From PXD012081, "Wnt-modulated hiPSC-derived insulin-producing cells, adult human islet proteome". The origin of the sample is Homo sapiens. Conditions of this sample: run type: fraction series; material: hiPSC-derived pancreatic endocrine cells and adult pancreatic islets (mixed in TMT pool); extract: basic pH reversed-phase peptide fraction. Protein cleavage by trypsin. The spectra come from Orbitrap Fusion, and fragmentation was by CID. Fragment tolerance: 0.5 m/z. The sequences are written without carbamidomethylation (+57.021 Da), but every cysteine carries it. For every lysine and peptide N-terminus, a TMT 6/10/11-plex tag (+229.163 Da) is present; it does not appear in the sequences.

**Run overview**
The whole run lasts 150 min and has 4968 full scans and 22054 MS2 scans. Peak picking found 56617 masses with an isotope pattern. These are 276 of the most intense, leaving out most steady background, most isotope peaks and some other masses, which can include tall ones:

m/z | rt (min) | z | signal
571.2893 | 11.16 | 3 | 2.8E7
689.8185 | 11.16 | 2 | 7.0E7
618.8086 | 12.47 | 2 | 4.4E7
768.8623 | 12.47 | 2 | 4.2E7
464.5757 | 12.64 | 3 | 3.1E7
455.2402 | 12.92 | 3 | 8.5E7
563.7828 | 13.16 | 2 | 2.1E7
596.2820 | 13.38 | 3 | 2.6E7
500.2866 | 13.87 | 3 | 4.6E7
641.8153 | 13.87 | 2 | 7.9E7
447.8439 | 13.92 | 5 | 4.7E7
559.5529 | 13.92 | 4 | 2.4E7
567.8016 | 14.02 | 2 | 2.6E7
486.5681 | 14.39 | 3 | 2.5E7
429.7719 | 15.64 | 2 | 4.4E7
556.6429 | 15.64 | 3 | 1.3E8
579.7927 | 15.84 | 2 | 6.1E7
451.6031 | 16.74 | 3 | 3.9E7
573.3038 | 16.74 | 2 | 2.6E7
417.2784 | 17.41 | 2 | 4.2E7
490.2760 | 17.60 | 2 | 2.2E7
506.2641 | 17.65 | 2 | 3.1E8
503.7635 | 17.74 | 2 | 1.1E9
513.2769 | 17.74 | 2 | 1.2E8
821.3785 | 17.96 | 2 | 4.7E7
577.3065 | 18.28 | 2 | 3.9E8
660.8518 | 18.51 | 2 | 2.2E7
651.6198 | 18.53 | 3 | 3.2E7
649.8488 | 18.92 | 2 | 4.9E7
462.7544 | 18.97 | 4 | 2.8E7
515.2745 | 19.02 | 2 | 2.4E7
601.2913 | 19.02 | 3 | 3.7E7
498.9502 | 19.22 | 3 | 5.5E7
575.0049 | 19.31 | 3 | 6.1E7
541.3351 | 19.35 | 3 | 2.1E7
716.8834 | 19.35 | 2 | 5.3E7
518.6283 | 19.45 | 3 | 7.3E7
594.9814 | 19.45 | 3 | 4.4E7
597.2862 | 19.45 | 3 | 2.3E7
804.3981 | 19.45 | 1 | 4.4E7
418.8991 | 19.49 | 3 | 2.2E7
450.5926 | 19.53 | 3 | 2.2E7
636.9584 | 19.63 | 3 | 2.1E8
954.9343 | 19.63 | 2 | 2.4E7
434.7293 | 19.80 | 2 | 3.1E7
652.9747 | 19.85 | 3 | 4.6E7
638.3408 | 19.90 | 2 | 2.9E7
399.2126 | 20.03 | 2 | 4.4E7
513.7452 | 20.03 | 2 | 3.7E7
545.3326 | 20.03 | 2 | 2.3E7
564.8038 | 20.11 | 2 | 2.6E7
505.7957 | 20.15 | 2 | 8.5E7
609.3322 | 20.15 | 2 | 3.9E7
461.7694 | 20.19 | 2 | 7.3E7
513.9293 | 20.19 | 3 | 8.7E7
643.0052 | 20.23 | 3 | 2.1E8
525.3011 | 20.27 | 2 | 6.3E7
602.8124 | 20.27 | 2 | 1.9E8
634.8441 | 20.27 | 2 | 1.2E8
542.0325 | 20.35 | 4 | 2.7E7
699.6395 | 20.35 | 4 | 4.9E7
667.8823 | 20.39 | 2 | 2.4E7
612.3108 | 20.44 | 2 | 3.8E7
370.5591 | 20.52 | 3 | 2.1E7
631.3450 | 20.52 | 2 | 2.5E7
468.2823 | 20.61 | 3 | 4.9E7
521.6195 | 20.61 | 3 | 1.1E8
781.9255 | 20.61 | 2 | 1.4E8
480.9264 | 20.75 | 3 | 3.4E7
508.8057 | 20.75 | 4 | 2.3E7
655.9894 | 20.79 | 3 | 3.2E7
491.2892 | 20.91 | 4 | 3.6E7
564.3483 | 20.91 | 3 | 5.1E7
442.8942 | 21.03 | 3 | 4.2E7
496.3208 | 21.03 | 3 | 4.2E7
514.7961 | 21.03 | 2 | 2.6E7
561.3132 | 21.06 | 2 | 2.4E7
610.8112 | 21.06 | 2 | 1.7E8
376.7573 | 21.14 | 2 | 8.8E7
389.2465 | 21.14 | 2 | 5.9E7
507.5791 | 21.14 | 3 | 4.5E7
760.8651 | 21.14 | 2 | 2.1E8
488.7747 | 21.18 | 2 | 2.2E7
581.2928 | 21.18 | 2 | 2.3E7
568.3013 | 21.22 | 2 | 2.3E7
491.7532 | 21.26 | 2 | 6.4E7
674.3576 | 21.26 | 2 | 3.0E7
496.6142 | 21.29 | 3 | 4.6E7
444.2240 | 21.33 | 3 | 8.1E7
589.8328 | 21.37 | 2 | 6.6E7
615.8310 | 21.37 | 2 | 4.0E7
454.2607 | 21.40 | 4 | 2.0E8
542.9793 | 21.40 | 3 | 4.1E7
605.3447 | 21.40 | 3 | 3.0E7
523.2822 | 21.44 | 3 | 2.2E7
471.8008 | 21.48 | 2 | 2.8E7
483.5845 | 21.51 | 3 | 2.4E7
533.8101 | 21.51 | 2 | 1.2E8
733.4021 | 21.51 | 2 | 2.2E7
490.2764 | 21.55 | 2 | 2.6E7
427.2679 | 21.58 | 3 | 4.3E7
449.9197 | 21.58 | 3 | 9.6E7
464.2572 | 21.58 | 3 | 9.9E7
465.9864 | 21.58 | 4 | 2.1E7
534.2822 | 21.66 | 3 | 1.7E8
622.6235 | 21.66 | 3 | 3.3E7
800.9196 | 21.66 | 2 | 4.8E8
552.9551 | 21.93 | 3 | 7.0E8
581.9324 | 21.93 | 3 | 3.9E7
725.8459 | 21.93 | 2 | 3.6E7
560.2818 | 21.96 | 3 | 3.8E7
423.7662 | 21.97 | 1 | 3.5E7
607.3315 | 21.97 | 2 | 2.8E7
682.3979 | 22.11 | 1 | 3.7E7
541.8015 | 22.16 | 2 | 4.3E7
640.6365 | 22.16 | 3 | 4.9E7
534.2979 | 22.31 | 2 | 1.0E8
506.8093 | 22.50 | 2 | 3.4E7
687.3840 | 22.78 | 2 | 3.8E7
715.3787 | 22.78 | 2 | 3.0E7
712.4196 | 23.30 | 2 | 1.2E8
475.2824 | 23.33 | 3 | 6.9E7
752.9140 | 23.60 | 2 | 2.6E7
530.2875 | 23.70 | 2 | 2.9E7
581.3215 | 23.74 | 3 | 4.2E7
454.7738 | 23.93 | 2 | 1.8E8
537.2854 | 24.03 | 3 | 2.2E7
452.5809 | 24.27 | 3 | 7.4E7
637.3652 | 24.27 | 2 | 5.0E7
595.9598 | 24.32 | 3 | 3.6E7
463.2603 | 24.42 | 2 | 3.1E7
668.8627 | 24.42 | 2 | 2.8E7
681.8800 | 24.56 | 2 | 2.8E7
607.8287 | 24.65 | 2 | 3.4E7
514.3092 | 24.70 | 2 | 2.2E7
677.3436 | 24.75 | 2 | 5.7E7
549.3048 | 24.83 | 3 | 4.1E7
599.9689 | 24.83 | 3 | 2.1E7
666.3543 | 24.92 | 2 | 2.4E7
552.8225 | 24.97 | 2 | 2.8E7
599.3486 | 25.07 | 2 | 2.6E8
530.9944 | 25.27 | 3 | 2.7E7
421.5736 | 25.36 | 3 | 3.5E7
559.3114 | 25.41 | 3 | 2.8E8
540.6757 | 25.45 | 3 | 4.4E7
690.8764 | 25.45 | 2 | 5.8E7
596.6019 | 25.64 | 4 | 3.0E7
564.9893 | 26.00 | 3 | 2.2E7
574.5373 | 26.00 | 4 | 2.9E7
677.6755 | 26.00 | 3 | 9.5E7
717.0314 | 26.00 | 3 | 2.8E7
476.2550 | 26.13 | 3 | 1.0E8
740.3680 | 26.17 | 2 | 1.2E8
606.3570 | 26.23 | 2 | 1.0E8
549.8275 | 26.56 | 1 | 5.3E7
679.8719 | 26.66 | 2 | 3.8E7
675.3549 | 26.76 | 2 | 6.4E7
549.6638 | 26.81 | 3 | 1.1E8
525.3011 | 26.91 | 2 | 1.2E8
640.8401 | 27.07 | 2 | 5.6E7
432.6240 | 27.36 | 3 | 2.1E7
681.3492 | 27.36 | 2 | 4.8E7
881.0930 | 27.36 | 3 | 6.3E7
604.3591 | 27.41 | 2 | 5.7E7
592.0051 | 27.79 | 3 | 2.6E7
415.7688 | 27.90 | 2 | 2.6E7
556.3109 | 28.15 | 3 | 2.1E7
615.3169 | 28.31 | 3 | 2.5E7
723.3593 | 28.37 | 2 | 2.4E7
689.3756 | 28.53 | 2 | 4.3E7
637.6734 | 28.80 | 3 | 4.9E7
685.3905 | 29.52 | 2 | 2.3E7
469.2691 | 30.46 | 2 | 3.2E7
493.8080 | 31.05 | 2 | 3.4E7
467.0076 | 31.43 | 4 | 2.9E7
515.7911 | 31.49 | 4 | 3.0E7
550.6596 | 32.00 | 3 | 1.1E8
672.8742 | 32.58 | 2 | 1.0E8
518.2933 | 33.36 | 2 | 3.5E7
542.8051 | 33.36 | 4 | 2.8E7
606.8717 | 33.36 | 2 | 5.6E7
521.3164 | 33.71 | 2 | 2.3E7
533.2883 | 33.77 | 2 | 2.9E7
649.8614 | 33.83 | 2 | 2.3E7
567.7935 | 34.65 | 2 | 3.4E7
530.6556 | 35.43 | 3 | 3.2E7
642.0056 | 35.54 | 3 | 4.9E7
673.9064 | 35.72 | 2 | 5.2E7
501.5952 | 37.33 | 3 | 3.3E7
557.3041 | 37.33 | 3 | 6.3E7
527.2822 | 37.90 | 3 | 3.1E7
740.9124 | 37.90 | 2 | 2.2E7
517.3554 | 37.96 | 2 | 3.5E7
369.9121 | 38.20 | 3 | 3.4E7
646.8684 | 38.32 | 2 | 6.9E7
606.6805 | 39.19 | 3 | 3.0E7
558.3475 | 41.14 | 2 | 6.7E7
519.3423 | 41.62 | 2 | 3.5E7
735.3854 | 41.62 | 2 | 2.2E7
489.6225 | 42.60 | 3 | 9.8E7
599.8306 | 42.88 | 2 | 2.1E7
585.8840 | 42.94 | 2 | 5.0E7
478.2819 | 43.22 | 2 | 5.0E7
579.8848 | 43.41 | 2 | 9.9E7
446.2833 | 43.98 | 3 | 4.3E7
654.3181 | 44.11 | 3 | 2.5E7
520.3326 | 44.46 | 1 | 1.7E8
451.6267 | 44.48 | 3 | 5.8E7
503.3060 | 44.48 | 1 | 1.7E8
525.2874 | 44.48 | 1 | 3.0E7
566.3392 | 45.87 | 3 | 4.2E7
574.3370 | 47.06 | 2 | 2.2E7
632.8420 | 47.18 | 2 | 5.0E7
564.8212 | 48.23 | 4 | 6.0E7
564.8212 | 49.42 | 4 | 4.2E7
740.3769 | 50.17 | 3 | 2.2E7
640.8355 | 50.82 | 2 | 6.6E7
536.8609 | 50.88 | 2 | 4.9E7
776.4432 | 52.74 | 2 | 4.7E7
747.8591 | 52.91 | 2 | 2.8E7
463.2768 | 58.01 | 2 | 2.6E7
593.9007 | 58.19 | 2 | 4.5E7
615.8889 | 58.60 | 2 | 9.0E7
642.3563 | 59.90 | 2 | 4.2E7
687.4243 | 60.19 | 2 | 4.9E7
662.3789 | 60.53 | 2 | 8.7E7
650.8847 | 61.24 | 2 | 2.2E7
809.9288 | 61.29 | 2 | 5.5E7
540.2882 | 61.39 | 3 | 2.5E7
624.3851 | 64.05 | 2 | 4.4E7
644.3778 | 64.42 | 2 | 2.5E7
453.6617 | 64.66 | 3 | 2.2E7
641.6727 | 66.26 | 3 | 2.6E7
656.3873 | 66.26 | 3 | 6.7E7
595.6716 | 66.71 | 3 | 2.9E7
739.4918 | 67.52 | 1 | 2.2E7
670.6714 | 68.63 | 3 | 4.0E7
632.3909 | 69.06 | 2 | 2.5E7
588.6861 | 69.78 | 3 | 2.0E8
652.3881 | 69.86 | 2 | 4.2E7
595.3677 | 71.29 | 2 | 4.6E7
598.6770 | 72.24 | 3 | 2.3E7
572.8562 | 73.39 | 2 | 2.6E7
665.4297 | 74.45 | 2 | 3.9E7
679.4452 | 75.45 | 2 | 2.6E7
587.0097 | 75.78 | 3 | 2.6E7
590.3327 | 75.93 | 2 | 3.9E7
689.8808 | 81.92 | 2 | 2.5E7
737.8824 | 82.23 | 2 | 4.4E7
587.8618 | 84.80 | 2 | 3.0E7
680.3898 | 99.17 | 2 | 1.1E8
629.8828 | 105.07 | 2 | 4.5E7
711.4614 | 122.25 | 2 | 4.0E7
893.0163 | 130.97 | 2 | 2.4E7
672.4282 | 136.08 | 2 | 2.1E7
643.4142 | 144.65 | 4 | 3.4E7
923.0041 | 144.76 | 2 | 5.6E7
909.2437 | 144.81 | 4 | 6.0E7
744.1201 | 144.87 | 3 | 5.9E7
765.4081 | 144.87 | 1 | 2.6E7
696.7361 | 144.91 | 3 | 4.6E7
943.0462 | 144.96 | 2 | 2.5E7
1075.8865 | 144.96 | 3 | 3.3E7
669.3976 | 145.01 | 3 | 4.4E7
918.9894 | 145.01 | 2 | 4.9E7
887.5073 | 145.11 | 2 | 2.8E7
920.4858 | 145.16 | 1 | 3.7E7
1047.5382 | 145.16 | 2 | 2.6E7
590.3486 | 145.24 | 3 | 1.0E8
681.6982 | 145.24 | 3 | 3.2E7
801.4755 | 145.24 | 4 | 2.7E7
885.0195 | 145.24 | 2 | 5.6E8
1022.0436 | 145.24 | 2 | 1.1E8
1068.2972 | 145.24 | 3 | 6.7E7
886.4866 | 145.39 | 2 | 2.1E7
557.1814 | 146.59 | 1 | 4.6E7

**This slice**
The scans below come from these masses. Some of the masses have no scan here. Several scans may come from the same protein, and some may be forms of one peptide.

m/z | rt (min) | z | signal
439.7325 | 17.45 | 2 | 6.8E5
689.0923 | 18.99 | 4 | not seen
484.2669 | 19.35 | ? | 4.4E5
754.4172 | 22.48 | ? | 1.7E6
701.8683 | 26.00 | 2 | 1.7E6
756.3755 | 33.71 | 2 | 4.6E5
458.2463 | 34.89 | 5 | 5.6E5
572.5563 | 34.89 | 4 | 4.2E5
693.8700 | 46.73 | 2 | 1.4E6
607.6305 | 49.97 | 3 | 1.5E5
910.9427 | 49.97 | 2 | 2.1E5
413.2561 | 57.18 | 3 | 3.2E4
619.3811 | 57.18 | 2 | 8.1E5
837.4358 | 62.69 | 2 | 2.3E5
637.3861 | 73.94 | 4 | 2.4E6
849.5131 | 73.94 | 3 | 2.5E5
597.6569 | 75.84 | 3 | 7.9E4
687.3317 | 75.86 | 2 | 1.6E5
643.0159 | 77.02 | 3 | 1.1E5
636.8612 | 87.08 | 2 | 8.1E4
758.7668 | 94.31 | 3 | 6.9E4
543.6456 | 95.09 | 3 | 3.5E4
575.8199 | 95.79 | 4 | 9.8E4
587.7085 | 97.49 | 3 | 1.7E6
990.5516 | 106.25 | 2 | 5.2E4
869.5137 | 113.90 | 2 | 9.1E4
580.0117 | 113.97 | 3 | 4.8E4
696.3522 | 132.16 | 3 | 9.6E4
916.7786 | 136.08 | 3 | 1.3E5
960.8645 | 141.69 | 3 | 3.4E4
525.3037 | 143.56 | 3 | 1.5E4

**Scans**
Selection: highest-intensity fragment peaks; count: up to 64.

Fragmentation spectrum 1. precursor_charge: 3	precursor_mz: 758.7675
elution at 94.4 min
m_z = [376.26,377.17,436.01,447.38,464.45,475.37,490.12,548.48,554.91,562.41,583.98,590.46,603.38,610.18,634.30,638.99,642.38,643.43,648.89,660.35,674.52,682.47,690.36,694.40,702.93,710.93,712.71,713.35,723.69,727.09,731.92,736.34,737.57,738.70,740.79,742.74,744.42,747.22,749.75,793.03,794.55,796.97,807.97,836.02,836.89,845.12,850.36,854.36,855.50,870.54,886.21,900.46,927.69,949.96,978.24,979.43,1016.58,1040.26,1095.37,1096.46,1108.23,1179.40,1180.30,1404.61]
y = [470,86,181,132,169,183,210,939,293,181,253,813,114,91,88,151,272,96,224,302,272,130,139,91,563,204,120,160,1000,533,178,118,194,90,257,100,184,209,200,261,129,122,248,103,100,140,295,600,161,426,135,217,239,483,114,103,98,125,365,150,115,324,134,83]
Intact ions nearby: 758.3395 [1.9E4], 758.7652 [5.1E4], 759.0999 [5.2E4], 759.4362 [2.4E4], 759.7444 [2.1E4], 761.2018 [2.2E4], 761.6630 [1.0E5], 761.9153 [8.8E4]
Matches:
1. THVDSPLEAPAGPLGQVK - 99%
From: Extended synaptotagmin-1 (ESYT1, Q9BSJ8)
Interpreted peaks: 548.48 y9^2, 590.46 b9^2, 854.36 y15^2, 702.93 b12^2, 949.96 b17^2, 376.26 y1, 870.54 y6, 1095.37 y9, 1179.40 b9, 660.35 y4, 554.91 b8^2, 642.38 y4-H2O, 674.52 b11^2, 583.98 y10^2, 807.97 b14^2, 927.69 y7, 900.46 b16^2, 475.37 y2, 436.01 y6^2, 464.45 y7^2, 638.99 b10^2, 1096.46 y9 isotope, 1180.30 b9 isotope, 682.47 b4, 796.97 y14^2, 603.38 y3, 643.43 y4-H2O isotope, 377.17 y1 isotope, 1404.61 b12

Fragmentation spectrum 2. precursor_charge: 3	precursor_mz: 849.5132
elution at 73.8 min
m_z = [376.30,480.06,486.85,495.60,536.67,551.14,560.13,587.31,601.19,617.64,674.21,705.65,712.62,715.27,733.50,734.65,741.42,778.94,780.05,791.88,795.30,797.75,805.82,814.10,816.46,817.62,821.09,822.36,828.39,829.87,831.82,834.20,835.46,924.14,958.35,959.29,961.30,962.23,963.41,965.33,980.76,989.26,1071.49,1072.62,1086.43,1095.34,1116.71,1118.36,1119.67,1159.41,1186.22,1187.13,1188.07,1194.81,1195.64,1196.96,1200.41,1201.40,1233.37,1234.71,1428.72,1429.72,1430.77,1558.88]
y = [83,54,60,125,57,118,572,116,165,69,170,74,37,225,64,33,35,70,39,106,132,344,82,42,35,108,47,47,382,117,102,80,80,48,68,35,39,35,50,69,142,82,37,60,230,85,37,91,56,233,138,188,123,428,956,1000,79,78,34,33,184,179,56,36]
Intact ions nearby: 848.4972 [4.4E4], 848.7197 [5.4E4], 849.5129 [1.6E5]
Matches:
1. KLEELELDEQQKK - 99%
From: Dual specificity mitogen-activated protein kinase kinase 2 (MAP2K2, P36507)
Interpreted peaks: 560.13 y5^2, 1086.43 b12^2, 715.27 b8^2 or y2-H2O, 1428.72 b8, 1429.72 b8 isotope, 674.21 y7^2, 601.19 b6^2, 980.76 y12^2, 795.30 y9^2, 495.60 y4^2, 587.31 b1, 1118.36 y5, 376.30 y1, 958.35 b4, 733.50 y2, 924.14 y11^2, 1071.49 b5, 959.29 b4 isotope, 734.65 y2 isotope

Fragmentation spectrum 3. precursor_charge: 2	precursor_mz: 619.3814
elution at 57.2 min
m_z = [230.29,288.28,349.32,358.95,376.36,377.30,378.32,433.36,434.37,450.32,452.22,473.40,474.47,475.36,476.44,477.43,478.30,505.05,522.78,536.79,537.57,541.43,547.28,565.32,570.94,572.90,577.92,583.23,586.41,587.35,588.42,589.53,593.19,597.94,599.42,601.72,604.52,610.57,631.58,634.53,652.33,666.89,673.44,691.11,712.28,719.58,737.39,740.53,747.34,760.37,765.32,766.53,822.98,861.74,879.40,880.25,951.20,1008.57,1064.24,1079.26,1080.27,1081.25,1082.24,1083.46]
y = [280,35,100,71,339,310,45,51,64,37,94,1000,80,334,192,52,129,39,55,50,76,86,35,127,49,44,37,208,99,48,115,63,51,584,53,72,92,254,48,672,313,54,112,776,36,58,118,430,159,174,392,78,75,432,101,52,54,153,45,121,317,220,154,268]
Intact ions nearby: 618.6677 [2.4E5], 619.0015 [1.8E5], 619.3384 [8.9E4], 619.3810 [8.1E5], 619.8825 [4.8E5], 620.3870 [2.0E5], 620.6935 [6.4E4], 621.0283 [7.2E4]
Matches:
1. FTSSLPK - 99%
From: Origin recognition complex subunit 3 (ORC3, Q9UBD5)
Interpreted peaks: 473.40 y2, 861.74 y6, 765.32 b5, 376.36 y1, 652.33 b4, 610.57 prec-H2O^2, 760.37 y5, 747.34 b5-H2O, 478.30 b2, 565.32 b3, 673.44 y4, 349.32 a1, 586.41 y3, 474.47 y2 isotope, 587.35 y3 isotope, 450.32 a2, 547.28 b3-H2O

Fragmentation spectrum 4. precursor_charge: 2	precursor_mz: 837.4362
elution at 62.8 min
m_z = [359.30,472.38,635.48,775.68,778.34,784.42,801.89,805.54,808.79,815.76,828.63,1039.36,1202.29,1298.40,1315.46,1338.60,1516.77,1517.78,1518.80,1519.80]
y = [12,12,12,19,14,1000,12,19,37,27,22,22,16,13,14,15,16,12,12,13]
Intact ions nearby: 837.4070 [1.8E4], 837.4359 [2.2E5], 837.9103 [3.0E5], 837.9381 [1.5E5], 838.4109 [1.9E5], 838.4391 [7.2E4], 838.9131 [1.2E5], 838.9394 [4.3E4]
Matches:
1. ELYCTCLEK - 90%
From: Origin recognition complex subunit 3 (ORC3, Q9UBD5)
Interpreted peaks: 1039.36 y6

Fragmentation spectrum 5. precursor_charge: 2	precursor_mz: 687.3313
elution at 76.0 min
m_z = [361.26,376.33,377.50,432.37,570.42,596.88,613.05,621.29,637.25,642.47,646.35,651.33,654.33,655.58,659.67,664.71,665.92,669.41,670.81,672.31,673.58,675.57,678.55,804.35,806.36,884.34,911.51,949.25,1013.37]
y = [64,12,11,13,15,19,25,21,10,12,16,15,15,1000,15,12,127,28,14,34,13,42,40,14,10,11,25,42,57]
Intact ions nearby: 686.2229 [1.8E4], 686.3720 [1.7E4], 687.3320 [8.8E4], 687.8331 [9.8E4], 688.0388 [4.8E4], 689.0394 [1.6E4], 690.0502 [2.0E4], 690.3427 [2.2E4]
Matches:
1. M(ox)CSFLEWR - 90%
From: AP-1 complex subunit sigma-2 (AP1S2, P56377) (or a close relative)
Interpreted peaks: 361.26 y2, 1013.37 b6, 678.55 prec-H2O^2

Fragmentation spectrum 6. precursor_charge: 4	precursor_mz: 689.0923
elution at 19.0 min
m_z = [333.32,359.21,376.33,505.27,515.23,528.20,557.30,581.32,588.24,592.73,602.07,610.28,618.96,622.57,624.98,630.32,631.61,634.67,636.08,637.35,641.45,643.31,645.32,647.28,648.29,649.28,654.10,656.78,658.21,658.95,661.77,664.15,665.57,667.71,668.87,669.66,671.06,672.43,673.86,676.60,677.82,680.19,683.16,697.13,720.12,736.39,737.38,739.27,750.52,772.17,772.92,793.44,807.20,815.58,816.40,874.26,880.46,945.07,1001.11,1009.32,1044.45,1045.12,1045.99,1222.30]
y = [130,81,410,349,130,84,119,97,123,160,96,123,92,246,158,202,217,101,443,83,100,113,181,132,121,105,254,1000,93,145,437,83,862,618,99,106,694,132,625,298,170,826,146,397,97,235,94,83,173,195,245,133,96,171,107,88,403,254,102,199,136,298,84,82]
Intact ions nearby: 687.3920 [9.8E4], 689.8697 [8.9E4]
Matches:
1. EPQKNESSNASEEEACEK - 99%
From: Ran-binding protein 3 (RANBP3, Q9H6Z4)
Interpreted peaks: 665.57 y3, 680.19 b8^2, 376.33 y1, 880.46 b12^2, 505.27 y2, 1045.12 b15^2, 945.07 b13^2, 736.39 y4, 647.28 y3-H2O, 333.32 y3^2, 641.45 y9^2, 737.38 y4 isotope, 359.21 b1

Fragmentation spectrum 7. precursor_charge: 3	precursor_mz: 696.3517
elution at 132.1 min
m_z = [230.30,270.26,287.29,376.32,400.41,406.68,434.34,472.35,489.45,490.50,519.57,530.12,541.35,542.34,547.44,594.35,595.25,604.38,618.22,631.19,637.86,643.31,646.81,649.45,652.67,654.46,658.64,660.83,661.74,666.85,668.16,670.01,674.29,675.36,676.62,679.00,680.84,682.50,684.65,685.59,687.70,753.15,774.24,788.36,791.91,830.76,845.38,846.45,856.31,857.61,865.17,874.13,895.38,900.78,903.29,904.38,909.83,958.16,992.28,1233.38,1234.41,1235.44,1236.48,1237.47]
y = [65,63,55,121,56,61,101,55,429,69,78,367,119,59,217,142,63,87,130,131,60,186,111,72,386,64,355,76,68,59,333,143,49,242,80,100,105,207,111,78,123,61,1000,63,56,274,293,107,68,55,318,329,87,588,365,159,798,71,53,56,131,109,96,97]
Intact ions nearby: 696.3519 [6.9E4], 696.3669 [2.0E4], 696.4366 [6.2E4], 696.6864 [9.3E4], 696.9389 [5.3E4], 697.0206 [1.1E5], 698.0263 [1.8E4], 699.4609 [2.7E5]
Matches:
1. LRFPAEDEFPDLSAHN - 99%
From: Creatine kinase B-type (CKB, P12277)
Interpreted peaks: 774.24 b11^2, 909.83 b14^2, 652.67 b15^3, 530.12 b7^2, 668.16 b9^2, 874.13 b13^2, 865.17 b13-H2O^2, 830.76 b12^2, 594.35 b8^2, 541.35 y5, 270.26 y2, 753.15 y7, 472.35 b6^2

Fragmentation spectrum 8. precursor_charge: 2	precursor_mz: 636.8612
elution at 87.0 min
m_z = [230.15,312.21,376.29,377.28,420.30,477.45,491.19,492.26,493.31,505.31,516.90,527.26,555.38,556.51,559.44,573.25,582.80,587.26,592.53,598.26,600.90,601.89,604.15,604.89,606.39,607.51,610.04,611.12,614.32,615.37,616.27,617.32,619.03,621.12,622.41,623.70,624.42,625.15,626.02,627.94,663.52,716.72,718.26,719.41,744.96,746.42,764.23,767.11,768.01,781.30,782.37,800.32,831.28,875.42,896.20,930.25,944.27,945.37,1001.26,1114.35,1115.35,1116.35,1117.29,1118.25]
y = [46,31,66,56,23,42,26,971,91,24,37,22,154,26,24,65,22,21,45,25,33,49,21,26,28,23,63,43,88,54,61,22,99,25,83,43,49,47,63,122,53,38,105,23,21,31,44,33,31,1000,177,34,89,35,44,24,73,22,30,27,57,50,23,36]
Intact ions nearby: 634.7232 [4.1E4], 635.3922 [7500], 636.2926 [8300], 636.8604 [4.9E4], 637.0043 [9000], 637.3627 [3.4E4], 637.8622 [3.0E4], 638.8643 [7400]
Matches:
1. FDPEIIGPR - 99%
From: Copper-transporting ATPase 2 (ATP7B, P35670)
Interpreted peaks: 781.30 y7, 492.26 b2, 782.37 y7 isotope, 555.38 y5, 627.94 prec-H2O^2, 718.26 b4, 493.31 b2 isotope, 831.28 b5, 556.51 y5 isotope, 719.41 b4 isotope

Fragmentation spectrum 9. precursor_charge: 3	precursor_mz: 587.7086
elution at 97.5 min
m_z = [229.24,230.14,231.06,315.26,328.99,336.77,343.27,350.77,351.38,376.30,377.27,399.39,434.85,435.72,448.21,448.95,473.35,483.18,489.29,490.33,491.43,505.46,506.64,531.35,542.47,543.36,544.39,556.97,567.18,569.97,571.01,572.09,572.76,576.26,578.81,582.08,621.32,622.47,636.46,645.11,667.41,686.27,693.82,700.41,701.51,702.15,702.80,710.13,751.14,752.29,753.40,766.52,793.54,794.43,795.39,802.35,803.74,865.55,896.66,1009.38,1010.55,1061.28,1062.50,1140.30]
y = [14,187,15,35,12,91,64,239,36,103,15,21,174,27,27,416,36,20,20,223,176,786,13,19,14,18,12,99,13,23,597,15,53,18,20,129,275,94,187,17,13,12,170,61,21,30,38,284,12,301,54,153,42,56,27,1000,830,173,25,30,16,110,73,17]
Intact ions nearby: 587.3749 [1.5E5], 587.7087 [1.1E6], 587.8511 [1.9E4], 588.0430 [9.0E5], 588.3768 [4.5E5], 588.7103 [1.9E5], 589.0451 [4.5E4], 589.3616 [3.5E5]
Matches:
1. IKPVLMMNK - 99%
From: Elongation factor 2 (EEF2, P13639)
Interpreted peaks: 505.46 b5^2, 571.01 b6^2, 448.95 b4^2, 752.29 y4, 710.13 y8^2, 621.32 y3, 350.77 b2^2, 490.33 y2, 636.46 b7^2, 865.55 y5, 693.82 b8^2, 582.08 prec-H2O^3, 376.30 y1, 622.47 y3 isotope, 343.27 b1, 700.41 b2, 753.40 y4 isotope, 473.35 y2-NH3, 315.26 a1, 896.66 b4, 399.39 b3^2, 701.51 b2 isotope, 377.27 y1 isotope

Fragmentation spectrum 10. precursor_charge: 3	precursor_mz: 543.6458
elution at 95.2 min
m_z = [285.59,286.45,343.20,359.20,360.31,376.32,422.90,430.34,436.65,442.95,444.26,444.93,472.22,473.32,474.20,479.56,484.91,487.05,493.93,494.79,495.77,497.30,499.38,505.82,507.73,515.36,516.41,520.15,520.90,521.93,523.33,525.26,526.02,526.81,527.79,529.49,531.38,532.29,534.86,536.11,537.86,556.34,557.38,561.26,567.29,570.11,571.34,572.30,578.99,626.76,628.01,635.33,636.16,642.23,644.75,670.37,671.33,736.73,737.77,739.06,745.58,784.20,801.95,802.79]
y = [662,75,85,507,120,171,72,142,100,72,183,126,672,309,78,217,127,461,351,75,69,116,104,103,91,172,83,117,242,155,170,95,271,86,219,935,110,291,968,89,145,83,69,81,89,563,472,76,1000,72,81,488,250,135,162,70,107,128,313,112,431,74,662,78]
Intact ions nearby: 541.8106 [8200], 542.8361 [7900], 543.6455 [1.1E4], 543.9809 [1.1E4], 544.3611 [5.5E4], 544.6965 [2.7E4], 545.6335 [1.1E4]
Matches:
1. VEVLNSDAVLPSR as its M+1 isotope - 99%
From: Lethal(3)malignant brain tumor-like protein 2 (L3MBTL2, Q969R5)
Interpreted peaks: 578.99 b9^2, 529.49 b8^2 or a3, 472.22 y4, 359.20 y3, 635.33 b10^2, 493.93 b7^2, 430.34 a2, 642.23 y6, 360.31 y3 isotope, 422.90 y8^2, 670.37 b4

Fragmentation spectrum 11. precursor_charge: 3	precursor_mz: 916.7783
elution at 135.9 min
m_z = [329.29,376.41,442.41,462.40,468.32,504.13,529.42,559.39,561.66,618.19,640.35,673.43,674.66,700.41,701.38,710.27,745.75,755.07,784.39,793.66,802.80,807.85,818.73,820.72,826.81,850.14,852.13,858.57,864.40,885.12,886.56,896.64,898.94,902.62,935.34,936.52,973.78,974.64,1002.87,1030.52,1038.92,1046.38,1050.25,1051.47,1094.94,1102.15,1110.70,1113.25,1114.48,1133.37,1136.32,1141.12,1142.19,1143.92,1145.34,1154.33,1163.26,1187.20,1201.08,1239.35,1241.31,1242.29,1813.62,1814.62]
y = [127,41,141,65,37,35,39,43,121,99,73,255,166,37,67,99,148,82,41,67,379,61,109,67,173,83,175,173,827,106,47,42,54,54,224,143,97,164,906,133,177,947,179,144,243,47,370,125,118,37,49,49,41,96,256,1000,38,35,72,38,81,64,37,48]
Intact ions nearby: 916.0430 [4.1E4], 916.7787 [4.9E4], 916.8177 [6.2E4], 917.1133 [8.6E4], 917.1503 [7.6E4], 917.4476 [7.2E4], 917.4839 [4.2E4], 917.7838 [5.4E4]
Matches:
1. TDLNPDN(deam)LQGGDDLDPNYVLSSR - 50%
2. TDLN(deam)PDNLQGGDDLDPNYVLSSR - 25%
From: Creatine kinase B-type (CKB, P12277), if the peptide is right
Interpreted peaks (first sequence): 1145.34 y10-H2O, 673.43 b4, 935.34 y8, 1050.25 y9, 1038.92 y19^2, 745.75 y14-NH3^2 or y14-H2O^2, 936.52 y8 isotope, 1113.25 b8, 818.73 y15^2, 885.12 b6, 1143.92 b19^2, 850.14 b14^2, 1241.31 b9, 1242.29 b9 isotope, 1814.62 b15 isotope, 559.39 b3, 784.39 b13-H2O^2, 468.32 y8^2, 1813.62 b15

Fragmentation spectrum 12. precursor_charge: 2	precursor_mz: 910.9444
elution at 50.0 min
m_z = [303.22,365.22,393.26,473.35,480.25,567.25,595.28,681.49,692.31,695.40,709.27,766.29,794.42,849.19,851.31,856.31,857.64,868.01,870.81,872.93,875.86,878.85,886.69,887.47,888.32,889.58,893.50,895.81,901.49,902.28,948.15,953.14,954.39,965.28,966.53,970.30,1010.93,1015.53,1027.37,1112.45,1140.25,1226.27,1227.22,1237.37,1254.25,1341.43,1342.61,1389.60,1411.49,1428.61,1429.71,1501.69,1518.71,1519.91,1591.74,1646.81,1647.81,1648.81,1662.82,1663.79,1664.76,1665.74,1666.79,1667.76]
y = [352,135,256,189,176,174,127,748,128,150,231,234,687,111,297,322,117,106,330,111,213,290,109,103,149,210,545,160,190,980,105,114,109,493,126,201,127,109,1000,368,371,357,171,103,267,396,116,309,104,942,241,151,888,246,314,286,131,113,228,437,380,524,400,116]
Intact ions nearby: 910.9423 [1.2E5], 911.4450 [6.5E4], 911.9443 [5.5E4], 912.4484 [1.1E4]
Matches:
1. YSSNLGNFNYEQR - 99%
From: Apoptosis inhibitor 5 (API5, Q9BZZ5)
Interpreted peaks: 1027.37 y8, 902.28 prec-H2O^2, 1428.61 y12, 1518.71 b11, 681.49 b4, 794.42 b5, 965.28 b7, 1341.43 y11, 1140.25 y9, 1112.45 b8, 1226.27 b9, 303.22 y2, 856.31 y6, 1389.60 b10, 851.31 b6, 1646.81 b12, 393.26 b1, 1519.91 b11 isotope, 1429.71 y12 isotope, 766.29 a5, 709.27 y5, 970.30 y7, 480.25 b2, 567.25 b3, 1227.22 b9 isotope, 1501.69 b11-NH3, 365.22 a1, 1647.81 b12 isotope, 692.31 y5-NH3, 595.28 y4, 1342.61 y11 isotope, 1411.49 y12-NH3

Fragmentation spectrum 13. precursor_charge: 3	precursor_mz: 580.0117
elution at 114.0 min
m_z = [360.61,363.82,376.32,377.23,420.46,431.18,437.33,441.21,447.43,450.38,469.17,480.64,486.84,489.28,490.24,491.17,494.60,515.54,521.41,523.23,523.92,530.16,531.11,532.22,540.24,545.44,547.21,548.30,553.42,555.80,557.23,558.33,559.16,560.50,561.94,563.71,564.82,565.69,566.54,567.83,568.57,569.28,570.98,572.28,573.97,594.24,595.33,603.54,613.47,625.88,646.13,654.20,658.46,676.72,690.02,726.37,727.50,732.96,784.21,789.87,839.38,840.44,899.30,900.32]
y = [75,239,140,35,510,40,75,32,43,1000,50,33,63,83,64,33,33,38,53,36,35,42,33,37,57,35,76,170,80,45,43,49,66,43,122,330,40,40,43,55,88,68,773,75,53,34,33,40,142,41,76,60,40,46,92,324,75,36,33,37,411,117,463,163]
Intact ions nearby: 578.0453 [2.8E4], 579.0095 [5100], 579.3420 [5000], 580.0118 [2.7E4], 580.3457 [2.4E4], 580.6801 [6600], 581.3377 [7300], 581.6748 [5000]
Matches:
1. GVINIIPGSGGIAGQR - 90%
From: Mitochondrial 10-formyltetrahydrofolate dehydrogenase (ALDH1L2, Q3SY69)
Interpreted peaks: 450.38 y10^2, 420.46 b6^2, 899.30 y10, 839.38 b6, 563.71 y12^2, 726.37 b5 or y15^2, 900.32 y10 isotope, 613.47 b4, 840.44 b6 isotope, 690.02 b13^2, 431.18 y4

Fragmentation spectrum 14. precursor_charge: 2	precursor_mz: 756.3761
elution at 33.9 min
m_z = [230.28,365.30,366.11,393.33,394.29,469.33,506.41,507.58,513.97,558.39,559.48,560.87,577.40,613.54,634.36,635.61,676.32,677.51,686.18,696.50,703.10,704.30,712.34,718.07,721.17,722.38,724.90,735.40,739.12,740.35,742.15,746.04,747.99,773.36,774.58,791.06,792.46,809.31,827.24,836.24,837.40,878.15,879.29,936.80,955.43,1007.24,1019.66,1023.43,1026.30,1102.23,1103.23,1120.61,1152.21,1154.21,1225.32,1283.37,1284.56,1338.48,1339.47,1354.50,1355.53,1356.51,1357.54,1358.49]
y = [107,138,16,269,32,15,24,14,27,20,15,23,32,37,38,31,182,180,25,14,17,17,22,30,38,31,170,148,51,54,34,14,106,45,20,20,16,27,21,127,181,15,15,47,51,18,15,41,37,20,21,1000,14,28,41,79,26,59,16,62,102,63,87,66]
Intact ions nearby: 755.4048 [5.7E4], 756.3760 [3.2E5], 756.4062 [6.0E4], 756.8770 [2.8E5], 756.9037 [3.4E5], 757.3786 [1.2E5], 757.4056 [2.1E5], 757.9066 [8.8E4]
Matches:
1. YLQSN(deam)SNNWR - 95%
From: E3 ubiquitin-protein ligase HUWE1 (HUWE1, Q7Z6Z7)
Interpreted peaks: 393.33 b1, 676.32 y5, 365.30 a1, 836.24 b5, 773.36 y6-H2O, 634.36 b3, 394.29 b1 isotope, 506.41 b2

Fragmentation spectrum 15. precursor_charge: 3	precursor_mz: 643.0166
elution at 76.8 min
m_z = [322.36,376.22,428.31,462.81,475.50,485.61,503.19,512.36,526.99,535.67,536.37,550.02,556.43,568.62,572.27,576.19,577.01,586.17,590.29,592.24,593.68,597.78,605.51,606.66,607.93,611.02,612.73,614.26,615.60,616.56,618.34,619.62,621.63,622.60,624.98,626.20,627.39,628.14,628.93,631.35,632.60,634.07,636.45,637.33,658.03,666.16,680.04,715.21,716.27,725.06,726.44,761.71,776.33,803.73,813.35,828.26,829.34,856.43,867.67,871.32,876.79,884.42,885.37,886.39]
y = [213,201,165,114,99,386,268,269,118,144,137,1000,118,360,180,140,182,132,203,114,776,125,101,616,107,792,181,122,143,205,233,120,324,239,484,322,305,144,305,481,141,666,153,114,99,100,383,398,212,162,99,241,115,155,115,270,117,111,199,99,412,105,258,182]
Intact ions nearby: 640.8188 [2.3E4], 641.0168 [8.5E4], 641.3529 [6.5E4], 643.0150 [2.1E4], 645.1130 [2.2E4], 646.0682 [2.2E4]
Matches: no confident match

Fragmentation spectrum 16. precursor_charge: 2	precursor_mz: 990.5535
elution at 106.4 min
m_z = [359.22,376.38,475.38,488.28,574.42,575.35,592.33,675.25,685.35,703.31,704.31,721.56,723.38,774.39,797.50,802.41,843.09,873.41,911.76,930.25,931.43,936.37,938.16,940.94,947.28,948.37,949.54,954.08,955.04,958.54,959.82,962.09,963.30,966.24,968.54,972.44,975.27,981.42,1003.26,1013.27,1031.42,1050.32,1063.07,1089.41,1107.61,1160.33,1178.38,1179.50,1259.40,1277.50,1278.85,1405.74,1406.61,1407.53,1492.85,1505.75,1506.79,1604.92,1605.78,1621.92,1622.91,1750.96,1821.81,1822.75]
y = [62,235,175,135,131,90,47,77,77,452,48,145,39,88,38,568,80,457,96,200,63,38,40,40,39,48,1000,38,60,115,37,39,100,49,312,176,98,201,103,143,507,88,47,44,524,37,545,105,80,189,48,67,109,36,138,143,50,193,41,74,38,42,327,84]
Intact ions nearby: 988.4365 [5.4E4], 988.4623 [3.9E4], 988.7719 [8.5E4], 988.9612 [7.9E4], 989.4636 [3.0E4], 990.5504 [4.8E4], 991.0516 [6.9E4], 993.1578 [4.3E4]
Matches:
1. EESQVAGTPMFVVK - 90%
From: Elongation factor 2 (EEF2, P13639)
Interpreted peaks: 949.54 y6, 802.41 b5, 1107.61 y8, 1031.42 b8, 873.41 b6, 703.31 b4, 376.38 y1, 981.42 prec-H2O^2, 1604.92 b13 or y13-NH3, 475.38 y2, 721.56 y4, 1505.75 b12, 1492.85 y12, 488.28 b2, 574.42 y3, 1406.61 b11, 774.39 a5, 675.25 a4, 685.35 b4-H2O, 1621.92 y13, 1405.74 y11, 1506.79 b12 isotope, 704.31 b4 isotope, 1622.91 y13 isotope, 1407.53 b11 isotope

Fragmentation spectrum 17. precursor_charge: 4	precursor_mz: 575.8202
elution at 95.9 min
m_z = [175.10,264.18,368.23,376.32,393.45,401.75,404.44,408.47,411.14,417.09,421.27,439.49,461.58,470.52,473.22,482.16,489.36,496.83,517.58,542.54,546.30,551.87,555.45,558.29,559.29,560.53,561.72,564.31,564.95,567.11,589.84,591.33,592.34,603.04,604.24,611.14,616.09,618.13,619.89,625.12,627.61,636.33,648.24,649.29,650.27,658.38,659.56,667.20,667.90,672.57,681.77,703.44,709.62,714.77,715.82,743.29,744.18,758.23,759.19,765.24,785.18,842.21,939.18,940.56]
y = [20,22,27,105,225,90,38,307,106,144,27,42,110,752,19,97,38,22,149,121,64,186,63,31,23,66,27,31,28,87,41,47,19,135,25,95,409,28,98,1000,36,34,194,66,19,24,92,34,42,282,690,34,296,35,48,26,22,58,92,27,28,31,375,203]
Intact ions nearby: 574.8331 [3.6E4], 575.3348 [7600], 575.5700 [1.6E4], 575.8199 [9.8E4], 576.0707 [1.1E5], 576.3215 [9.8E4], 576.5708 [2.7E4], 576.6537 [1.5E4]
Matches:
1. IKDFANTIPGHGGIMDR - 99%
From: Phosphatidate cytidylyltransferase 2 (CDS2, O95674) (or a close relative)
Interpreted peaks: 625.12 b7^2, 470.52 y9^2, 681.77 b8^2, 939.18 y9, 408.47 b3^2, 709.62 b16^3, 672.57 a2 or b8-H2O^2, 393.45 y7^2, 940.56 b14^2, 648.24 y6, 551.87 b11^3, 517.58 b5^2, 482.16 b4^2, 649.29 y6 isotope, 591.33 y5, 421.27 y3, 743.29 y14^2, 175.10 y1, 592.34 y5 isotope

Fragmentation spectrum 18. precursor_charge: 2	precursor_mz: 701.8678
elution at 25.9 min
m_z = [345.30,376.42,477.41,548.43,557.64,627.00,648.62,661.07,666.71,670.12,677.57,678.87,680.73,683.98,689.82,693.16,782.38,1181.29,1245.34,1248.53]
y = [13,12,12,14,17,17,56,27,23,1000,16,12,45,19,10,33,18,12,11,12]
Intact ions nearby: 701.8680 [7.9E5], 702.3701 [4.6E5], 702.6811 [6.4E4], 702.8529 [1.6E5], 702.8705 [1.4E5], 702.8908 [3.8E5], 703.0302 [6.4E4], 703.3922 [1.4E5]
Matches:
1. DM(ox)ESFATK - 90%
From: Origin recognition complex subunit 3 (ORC3, Q9UBD5)
Interpreted peaks: 693.16 prec-H2O^2, 548.43 y3, 345.30 b1, 477.41 y2, 376.42 y1

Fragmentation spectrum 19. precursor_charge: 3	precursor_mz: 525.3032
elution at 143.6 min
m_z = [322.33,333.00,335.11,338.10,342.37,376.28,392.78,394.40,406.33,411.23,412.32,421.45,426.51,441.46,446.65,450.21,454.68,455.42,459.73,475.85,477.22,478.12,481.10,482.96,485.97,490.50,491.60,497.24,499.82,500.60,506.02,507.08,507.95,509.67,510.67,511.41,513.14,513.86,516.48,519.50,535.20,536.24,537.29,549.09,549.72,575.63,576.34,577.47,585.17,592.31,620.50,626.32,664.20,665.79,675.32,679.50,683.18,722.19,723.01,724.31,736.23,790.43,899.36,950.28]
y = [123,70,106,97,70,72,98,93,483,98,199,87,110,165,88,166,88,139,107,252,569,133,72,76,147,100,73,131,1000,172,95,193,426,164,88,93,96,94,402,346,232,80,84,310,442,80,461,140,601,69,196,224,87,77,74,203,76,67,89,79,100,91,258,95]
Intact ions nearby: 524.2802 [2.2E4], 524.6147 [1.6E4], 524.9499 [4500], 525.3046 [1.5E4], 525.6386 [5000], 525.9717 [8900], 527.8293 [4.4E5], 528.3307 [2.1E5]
Matches:
1. ILNITDVVAACR - 99%
From: Nipped-B-like protein (NIPBL, Q6KC79)
Interpreted peaks: 499.82 b7^2, 585.17 b9^2, 477.22 y4, 406.33 y3, 576.34 y5, 549.72 b8^2, 519.50 prec-H2O^3, 620.50 b10^2, 450.21 b6^2, 441.46 b6-H2O^2, 577.47 y5 isotope, 478.12 y4 isotope, 335.11 y2, 338.10 y6^2, 790.43 y7, 675.32 y6

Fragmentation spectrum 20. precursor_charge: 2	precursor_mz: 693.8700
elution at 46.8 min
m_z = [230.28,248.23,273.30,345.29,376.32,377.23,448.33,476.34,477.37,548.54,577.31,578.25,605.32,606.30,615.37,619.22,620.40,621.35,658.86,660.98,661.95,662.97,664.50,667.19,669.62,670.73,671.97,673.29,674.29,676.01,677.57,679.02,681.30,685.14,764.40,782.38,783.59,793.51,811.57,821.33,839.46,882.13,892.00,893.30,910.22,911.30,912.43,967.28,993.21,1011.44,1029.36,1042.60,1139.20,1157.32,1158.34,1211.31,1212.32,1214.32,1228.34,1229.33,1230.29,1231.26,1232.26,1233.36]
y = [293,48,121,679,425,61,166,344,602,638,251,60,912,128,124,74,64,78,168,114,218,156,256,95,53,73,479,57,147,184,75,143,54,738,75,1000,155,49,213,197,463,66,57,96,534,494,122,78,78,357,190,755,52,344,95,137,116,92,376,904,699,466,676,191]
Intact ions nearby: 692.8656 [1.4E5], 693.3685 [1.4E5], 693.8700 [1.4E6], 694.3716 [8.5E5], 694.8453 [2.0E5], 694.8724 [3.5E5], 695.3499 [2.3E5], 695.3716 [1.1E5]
Compared with scan 18, the neutral mass is about 16.00 Da lighter. Recurring here: scan 18's b1, y1, y2 and y3.
Matches:
1. DMESFATK - 99%
From: Origin recognition complex subunit 3 (ORC3, Q9UBD5)
Interpreted peaks: 782.38 y5, 605.32 b3, 1042.60 y7, 685.14 prec-H2O^2, 345.29 b1, 548.54 y3, 477.37 y2, 910.22 b6, 839.46 b5, 376.32 y1, 1011.44 b7, 476.34 b2, 577.31 a3, 821.33 b5-H2O, 448.33 a2, 674.29 b4-H2O, 606.30 b3 isotope, 677.57 y4-H2O, 764.40 y5-H2O, 377.23 y1 isotope

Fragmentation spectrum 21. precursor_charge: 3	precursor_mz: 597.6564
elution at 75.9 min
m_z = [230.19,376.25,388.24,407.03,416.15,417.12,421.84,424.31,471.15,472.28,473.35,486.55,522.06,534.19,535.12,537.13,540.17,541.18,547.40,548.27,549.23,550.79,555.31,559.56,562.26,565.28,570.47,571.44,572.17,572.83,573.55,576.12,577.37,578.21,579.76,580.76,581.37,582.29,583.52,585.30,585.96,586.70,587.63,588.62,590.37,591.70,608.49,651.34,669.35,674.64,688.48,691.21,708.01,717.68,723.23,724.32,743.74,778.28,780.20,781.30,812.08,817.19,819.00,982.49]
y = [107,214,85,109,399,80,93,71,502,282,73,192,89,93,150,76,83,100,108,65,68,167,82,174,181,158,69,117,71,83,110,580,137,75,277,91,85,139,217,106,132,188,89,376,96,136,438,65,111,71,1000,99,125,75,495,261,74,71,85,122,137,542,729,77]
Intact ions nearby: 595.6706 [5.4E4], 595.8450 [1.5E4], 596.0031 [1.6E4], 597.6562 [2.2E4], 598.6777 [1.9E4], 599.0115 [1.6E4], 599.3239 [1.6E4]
Matches: not identified

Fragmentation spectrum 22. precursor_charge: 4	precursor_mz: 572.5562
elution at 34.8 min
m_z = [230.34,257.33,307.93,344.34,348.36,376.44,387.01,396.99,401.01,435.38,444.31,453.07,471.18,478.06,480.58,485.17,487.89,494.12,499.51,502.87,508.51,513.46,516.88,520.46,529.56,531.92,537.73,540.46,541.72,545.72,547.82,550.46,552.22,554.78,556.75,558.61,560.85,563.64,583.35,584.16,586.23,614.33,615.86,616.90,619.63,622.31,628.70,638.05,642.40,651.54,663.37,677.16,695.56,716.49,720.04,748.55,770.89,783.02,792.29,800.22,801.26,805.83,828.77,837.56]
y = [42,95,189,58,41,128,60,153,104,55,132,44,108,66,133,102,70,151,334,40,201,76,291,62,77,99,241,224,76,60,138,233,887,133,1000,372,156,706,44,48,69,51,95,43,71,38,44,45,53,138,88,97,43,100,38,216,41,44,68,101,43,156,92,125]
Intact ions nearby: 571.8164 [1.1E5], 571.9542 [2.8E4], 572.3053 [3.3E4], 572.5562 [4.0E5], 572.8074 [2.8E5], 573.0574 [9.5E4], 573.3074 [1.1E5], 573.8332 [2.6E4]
Matches:
1. NPVHN(deam)GHALLM(ox)QDTHK - 98%
From: Bifunctional 3'-phosphoadenosine 5'-phosphosulfate synthase 1 (PAPSS1, O43252)
Interpreted peaks: 558.61 b13^3, 499.51 y11^3, 537.73 y12^3, 540.46 b3, 748.55 y11^2, 307.93 y3^2, 805.83 y12^2, 396.99 b5^2, 651.54 y9^2, 480.58 y10^3, 376.44 y1, 837.56 b13^2, 615.86 y8^2, 257.33 y2^2, 513.46 y2, 792.29 b5, 344.34 b1, 614.33 y3, 720.04 y10^2

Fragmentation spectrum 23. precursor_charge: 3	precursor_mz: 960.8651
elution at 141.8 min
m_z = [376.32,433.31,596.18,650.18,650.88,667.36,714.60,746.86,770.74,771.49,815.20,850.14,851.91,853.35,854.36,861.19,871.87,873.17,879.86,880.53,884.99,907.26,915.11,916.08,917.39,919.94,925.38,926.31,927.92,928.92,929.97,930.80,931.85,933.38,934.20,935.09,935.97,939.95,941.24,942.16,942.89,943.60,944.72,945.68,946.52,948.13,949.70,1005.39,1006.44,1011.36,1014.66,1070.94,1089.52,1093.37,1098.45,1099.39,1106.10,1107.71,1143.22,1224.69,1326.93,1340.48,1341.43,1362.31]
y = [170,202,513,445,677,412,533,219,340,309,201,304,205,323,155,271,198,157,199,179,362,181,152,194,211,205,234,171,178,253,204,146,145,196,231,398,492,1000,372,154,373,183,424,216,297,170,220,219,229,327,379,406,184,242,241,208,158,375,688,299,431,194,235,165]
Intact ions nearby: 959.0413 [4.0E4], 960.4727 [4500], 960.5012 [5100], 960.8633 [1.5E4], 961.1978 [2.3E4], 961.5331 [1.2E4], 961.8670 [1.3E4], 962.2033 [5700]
Matches:
1. EKGQGLLDQISNQASWAYGK - 99%
From: SEC14 domain and spectrin repeat-containing protein 1 (SESTD1, Q86VW0)
Interpreted peaks: 1143.22 b17^2, 714.60 b9^2, 596.18 y3, 935.97 b13^2, 650.18 b8^2 or y4-NH3, 667.36 y4, 1014.66 b15^2, 1107.71 b16^2, 770.74 b10^2, 1011.36 y7, 853.35 y5, 1224.69 b18^2, 1098.45 b16-H2O^2, 1005.39 b15-H2O^2, 433.31 y2, 871.87 b12^2, 1340.48 y10, 376.32 y1, 854.36 y5 isotope

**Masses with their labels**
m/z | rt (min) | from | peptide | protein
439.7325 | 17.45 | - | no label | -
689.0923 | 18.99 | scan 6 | EPQKNESSNASEEEACEK | RANBP3
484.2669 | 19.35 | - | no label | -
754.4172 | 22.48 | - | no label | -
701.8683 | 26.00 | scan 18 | DM(ox)ESFATK | ORC3
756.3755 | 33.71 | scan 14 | YLQSN(deam)SNNWR | HUWE1
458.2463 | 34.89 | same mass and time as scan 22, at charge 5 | NPVHN(deam)GHALLM(ox)QDTHK | PAPSS1
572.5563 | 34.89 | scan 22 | NPVHN(deam)GHALLM(ox)QDTHK | PAPSS1
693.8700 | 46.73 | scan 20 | DMESFATK | ORC3
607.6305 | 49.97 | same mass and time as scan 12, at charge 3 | YSSNLGNFNYEQR | API5
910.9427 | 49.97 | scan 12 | YSSNLGNFNYEQR | API5
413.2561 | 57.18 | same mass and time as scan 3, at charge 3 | FTSSLPK | ORC3
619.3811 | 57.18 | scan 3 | FTSSLPK | ORC3
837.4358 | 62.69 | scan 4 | ELYCTCLEK | ORC3
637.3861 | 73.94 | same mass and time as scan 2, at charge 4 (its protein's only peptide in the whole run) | KLEELELDEQQKK | MAP2K2 (rests on one peptide)
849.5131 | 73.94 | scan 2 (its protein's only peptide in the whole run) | KLEELELDEQQKK | MAP2K2 (rests on one peptide)
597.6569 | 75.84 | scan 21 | no label | -
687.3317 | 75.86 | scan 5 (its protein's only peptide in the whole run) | M(ox)CSFLEWR | AP1S2 (or a close relative) (rests on one peptide)
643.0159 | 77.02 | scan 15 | no label | -
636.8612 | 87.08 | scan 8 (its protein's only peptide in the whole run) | FDPEIIGPR | ATP7B (rests on one peptide)
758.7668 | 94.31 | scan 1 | THVDSPLEAPAGPLGQVK | ESYT1
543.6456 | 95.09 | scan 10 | VEVLNSDAVLPSR as its M+1 isotope | L3MBTL2
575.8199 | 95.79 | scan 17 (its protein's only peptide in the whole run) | IKDFANTIPGHGGIMDR | CDS2 (or a close relative) (rests on one peptide)
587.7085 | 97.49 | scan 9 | IKPVLMMNK | EEF2
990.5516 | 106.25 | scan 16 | EESQVAGTPMFVVK | EEF2
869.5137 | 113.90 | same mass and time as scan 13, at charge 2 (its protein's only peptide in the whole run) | GVINIIPGSGGIAGQR | ALDH1L2 (rests on one peptide)
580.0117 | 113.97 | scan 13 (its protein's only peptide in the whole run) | GVINIIPGSGGIAGQR | ALDH1L2 (rests on one peptide)
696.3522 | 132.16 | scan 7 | LRFPAEDEFPDLSAHN | CKB
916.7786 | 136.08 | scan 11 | TDLNPDN(deam)LQGGDDLDPNYVLSSR (only a guess) | CKB, if the peptide is right
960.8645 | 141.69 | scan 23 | EKGQGLLDQISNQASWAYGK | SESTD1
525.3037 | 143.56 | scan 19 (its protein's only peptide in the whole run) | ILNITDVVAACR | NIPBL (rests on one peptide)

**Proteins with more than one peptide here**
- Scans 3, 4, 18 and 20: 3 peptides of Origin recognition complex subunit 3 (ORC3, Q9UBD5). These scans cover residues 221-228, 422-428 and 437-445 of its 711 residues.
- Scans 9 and 16: 2 peptides of Elongation factor 2 (EEF2, P13639). These scans cover residues 151-159 and 772-785 of its 858 residues.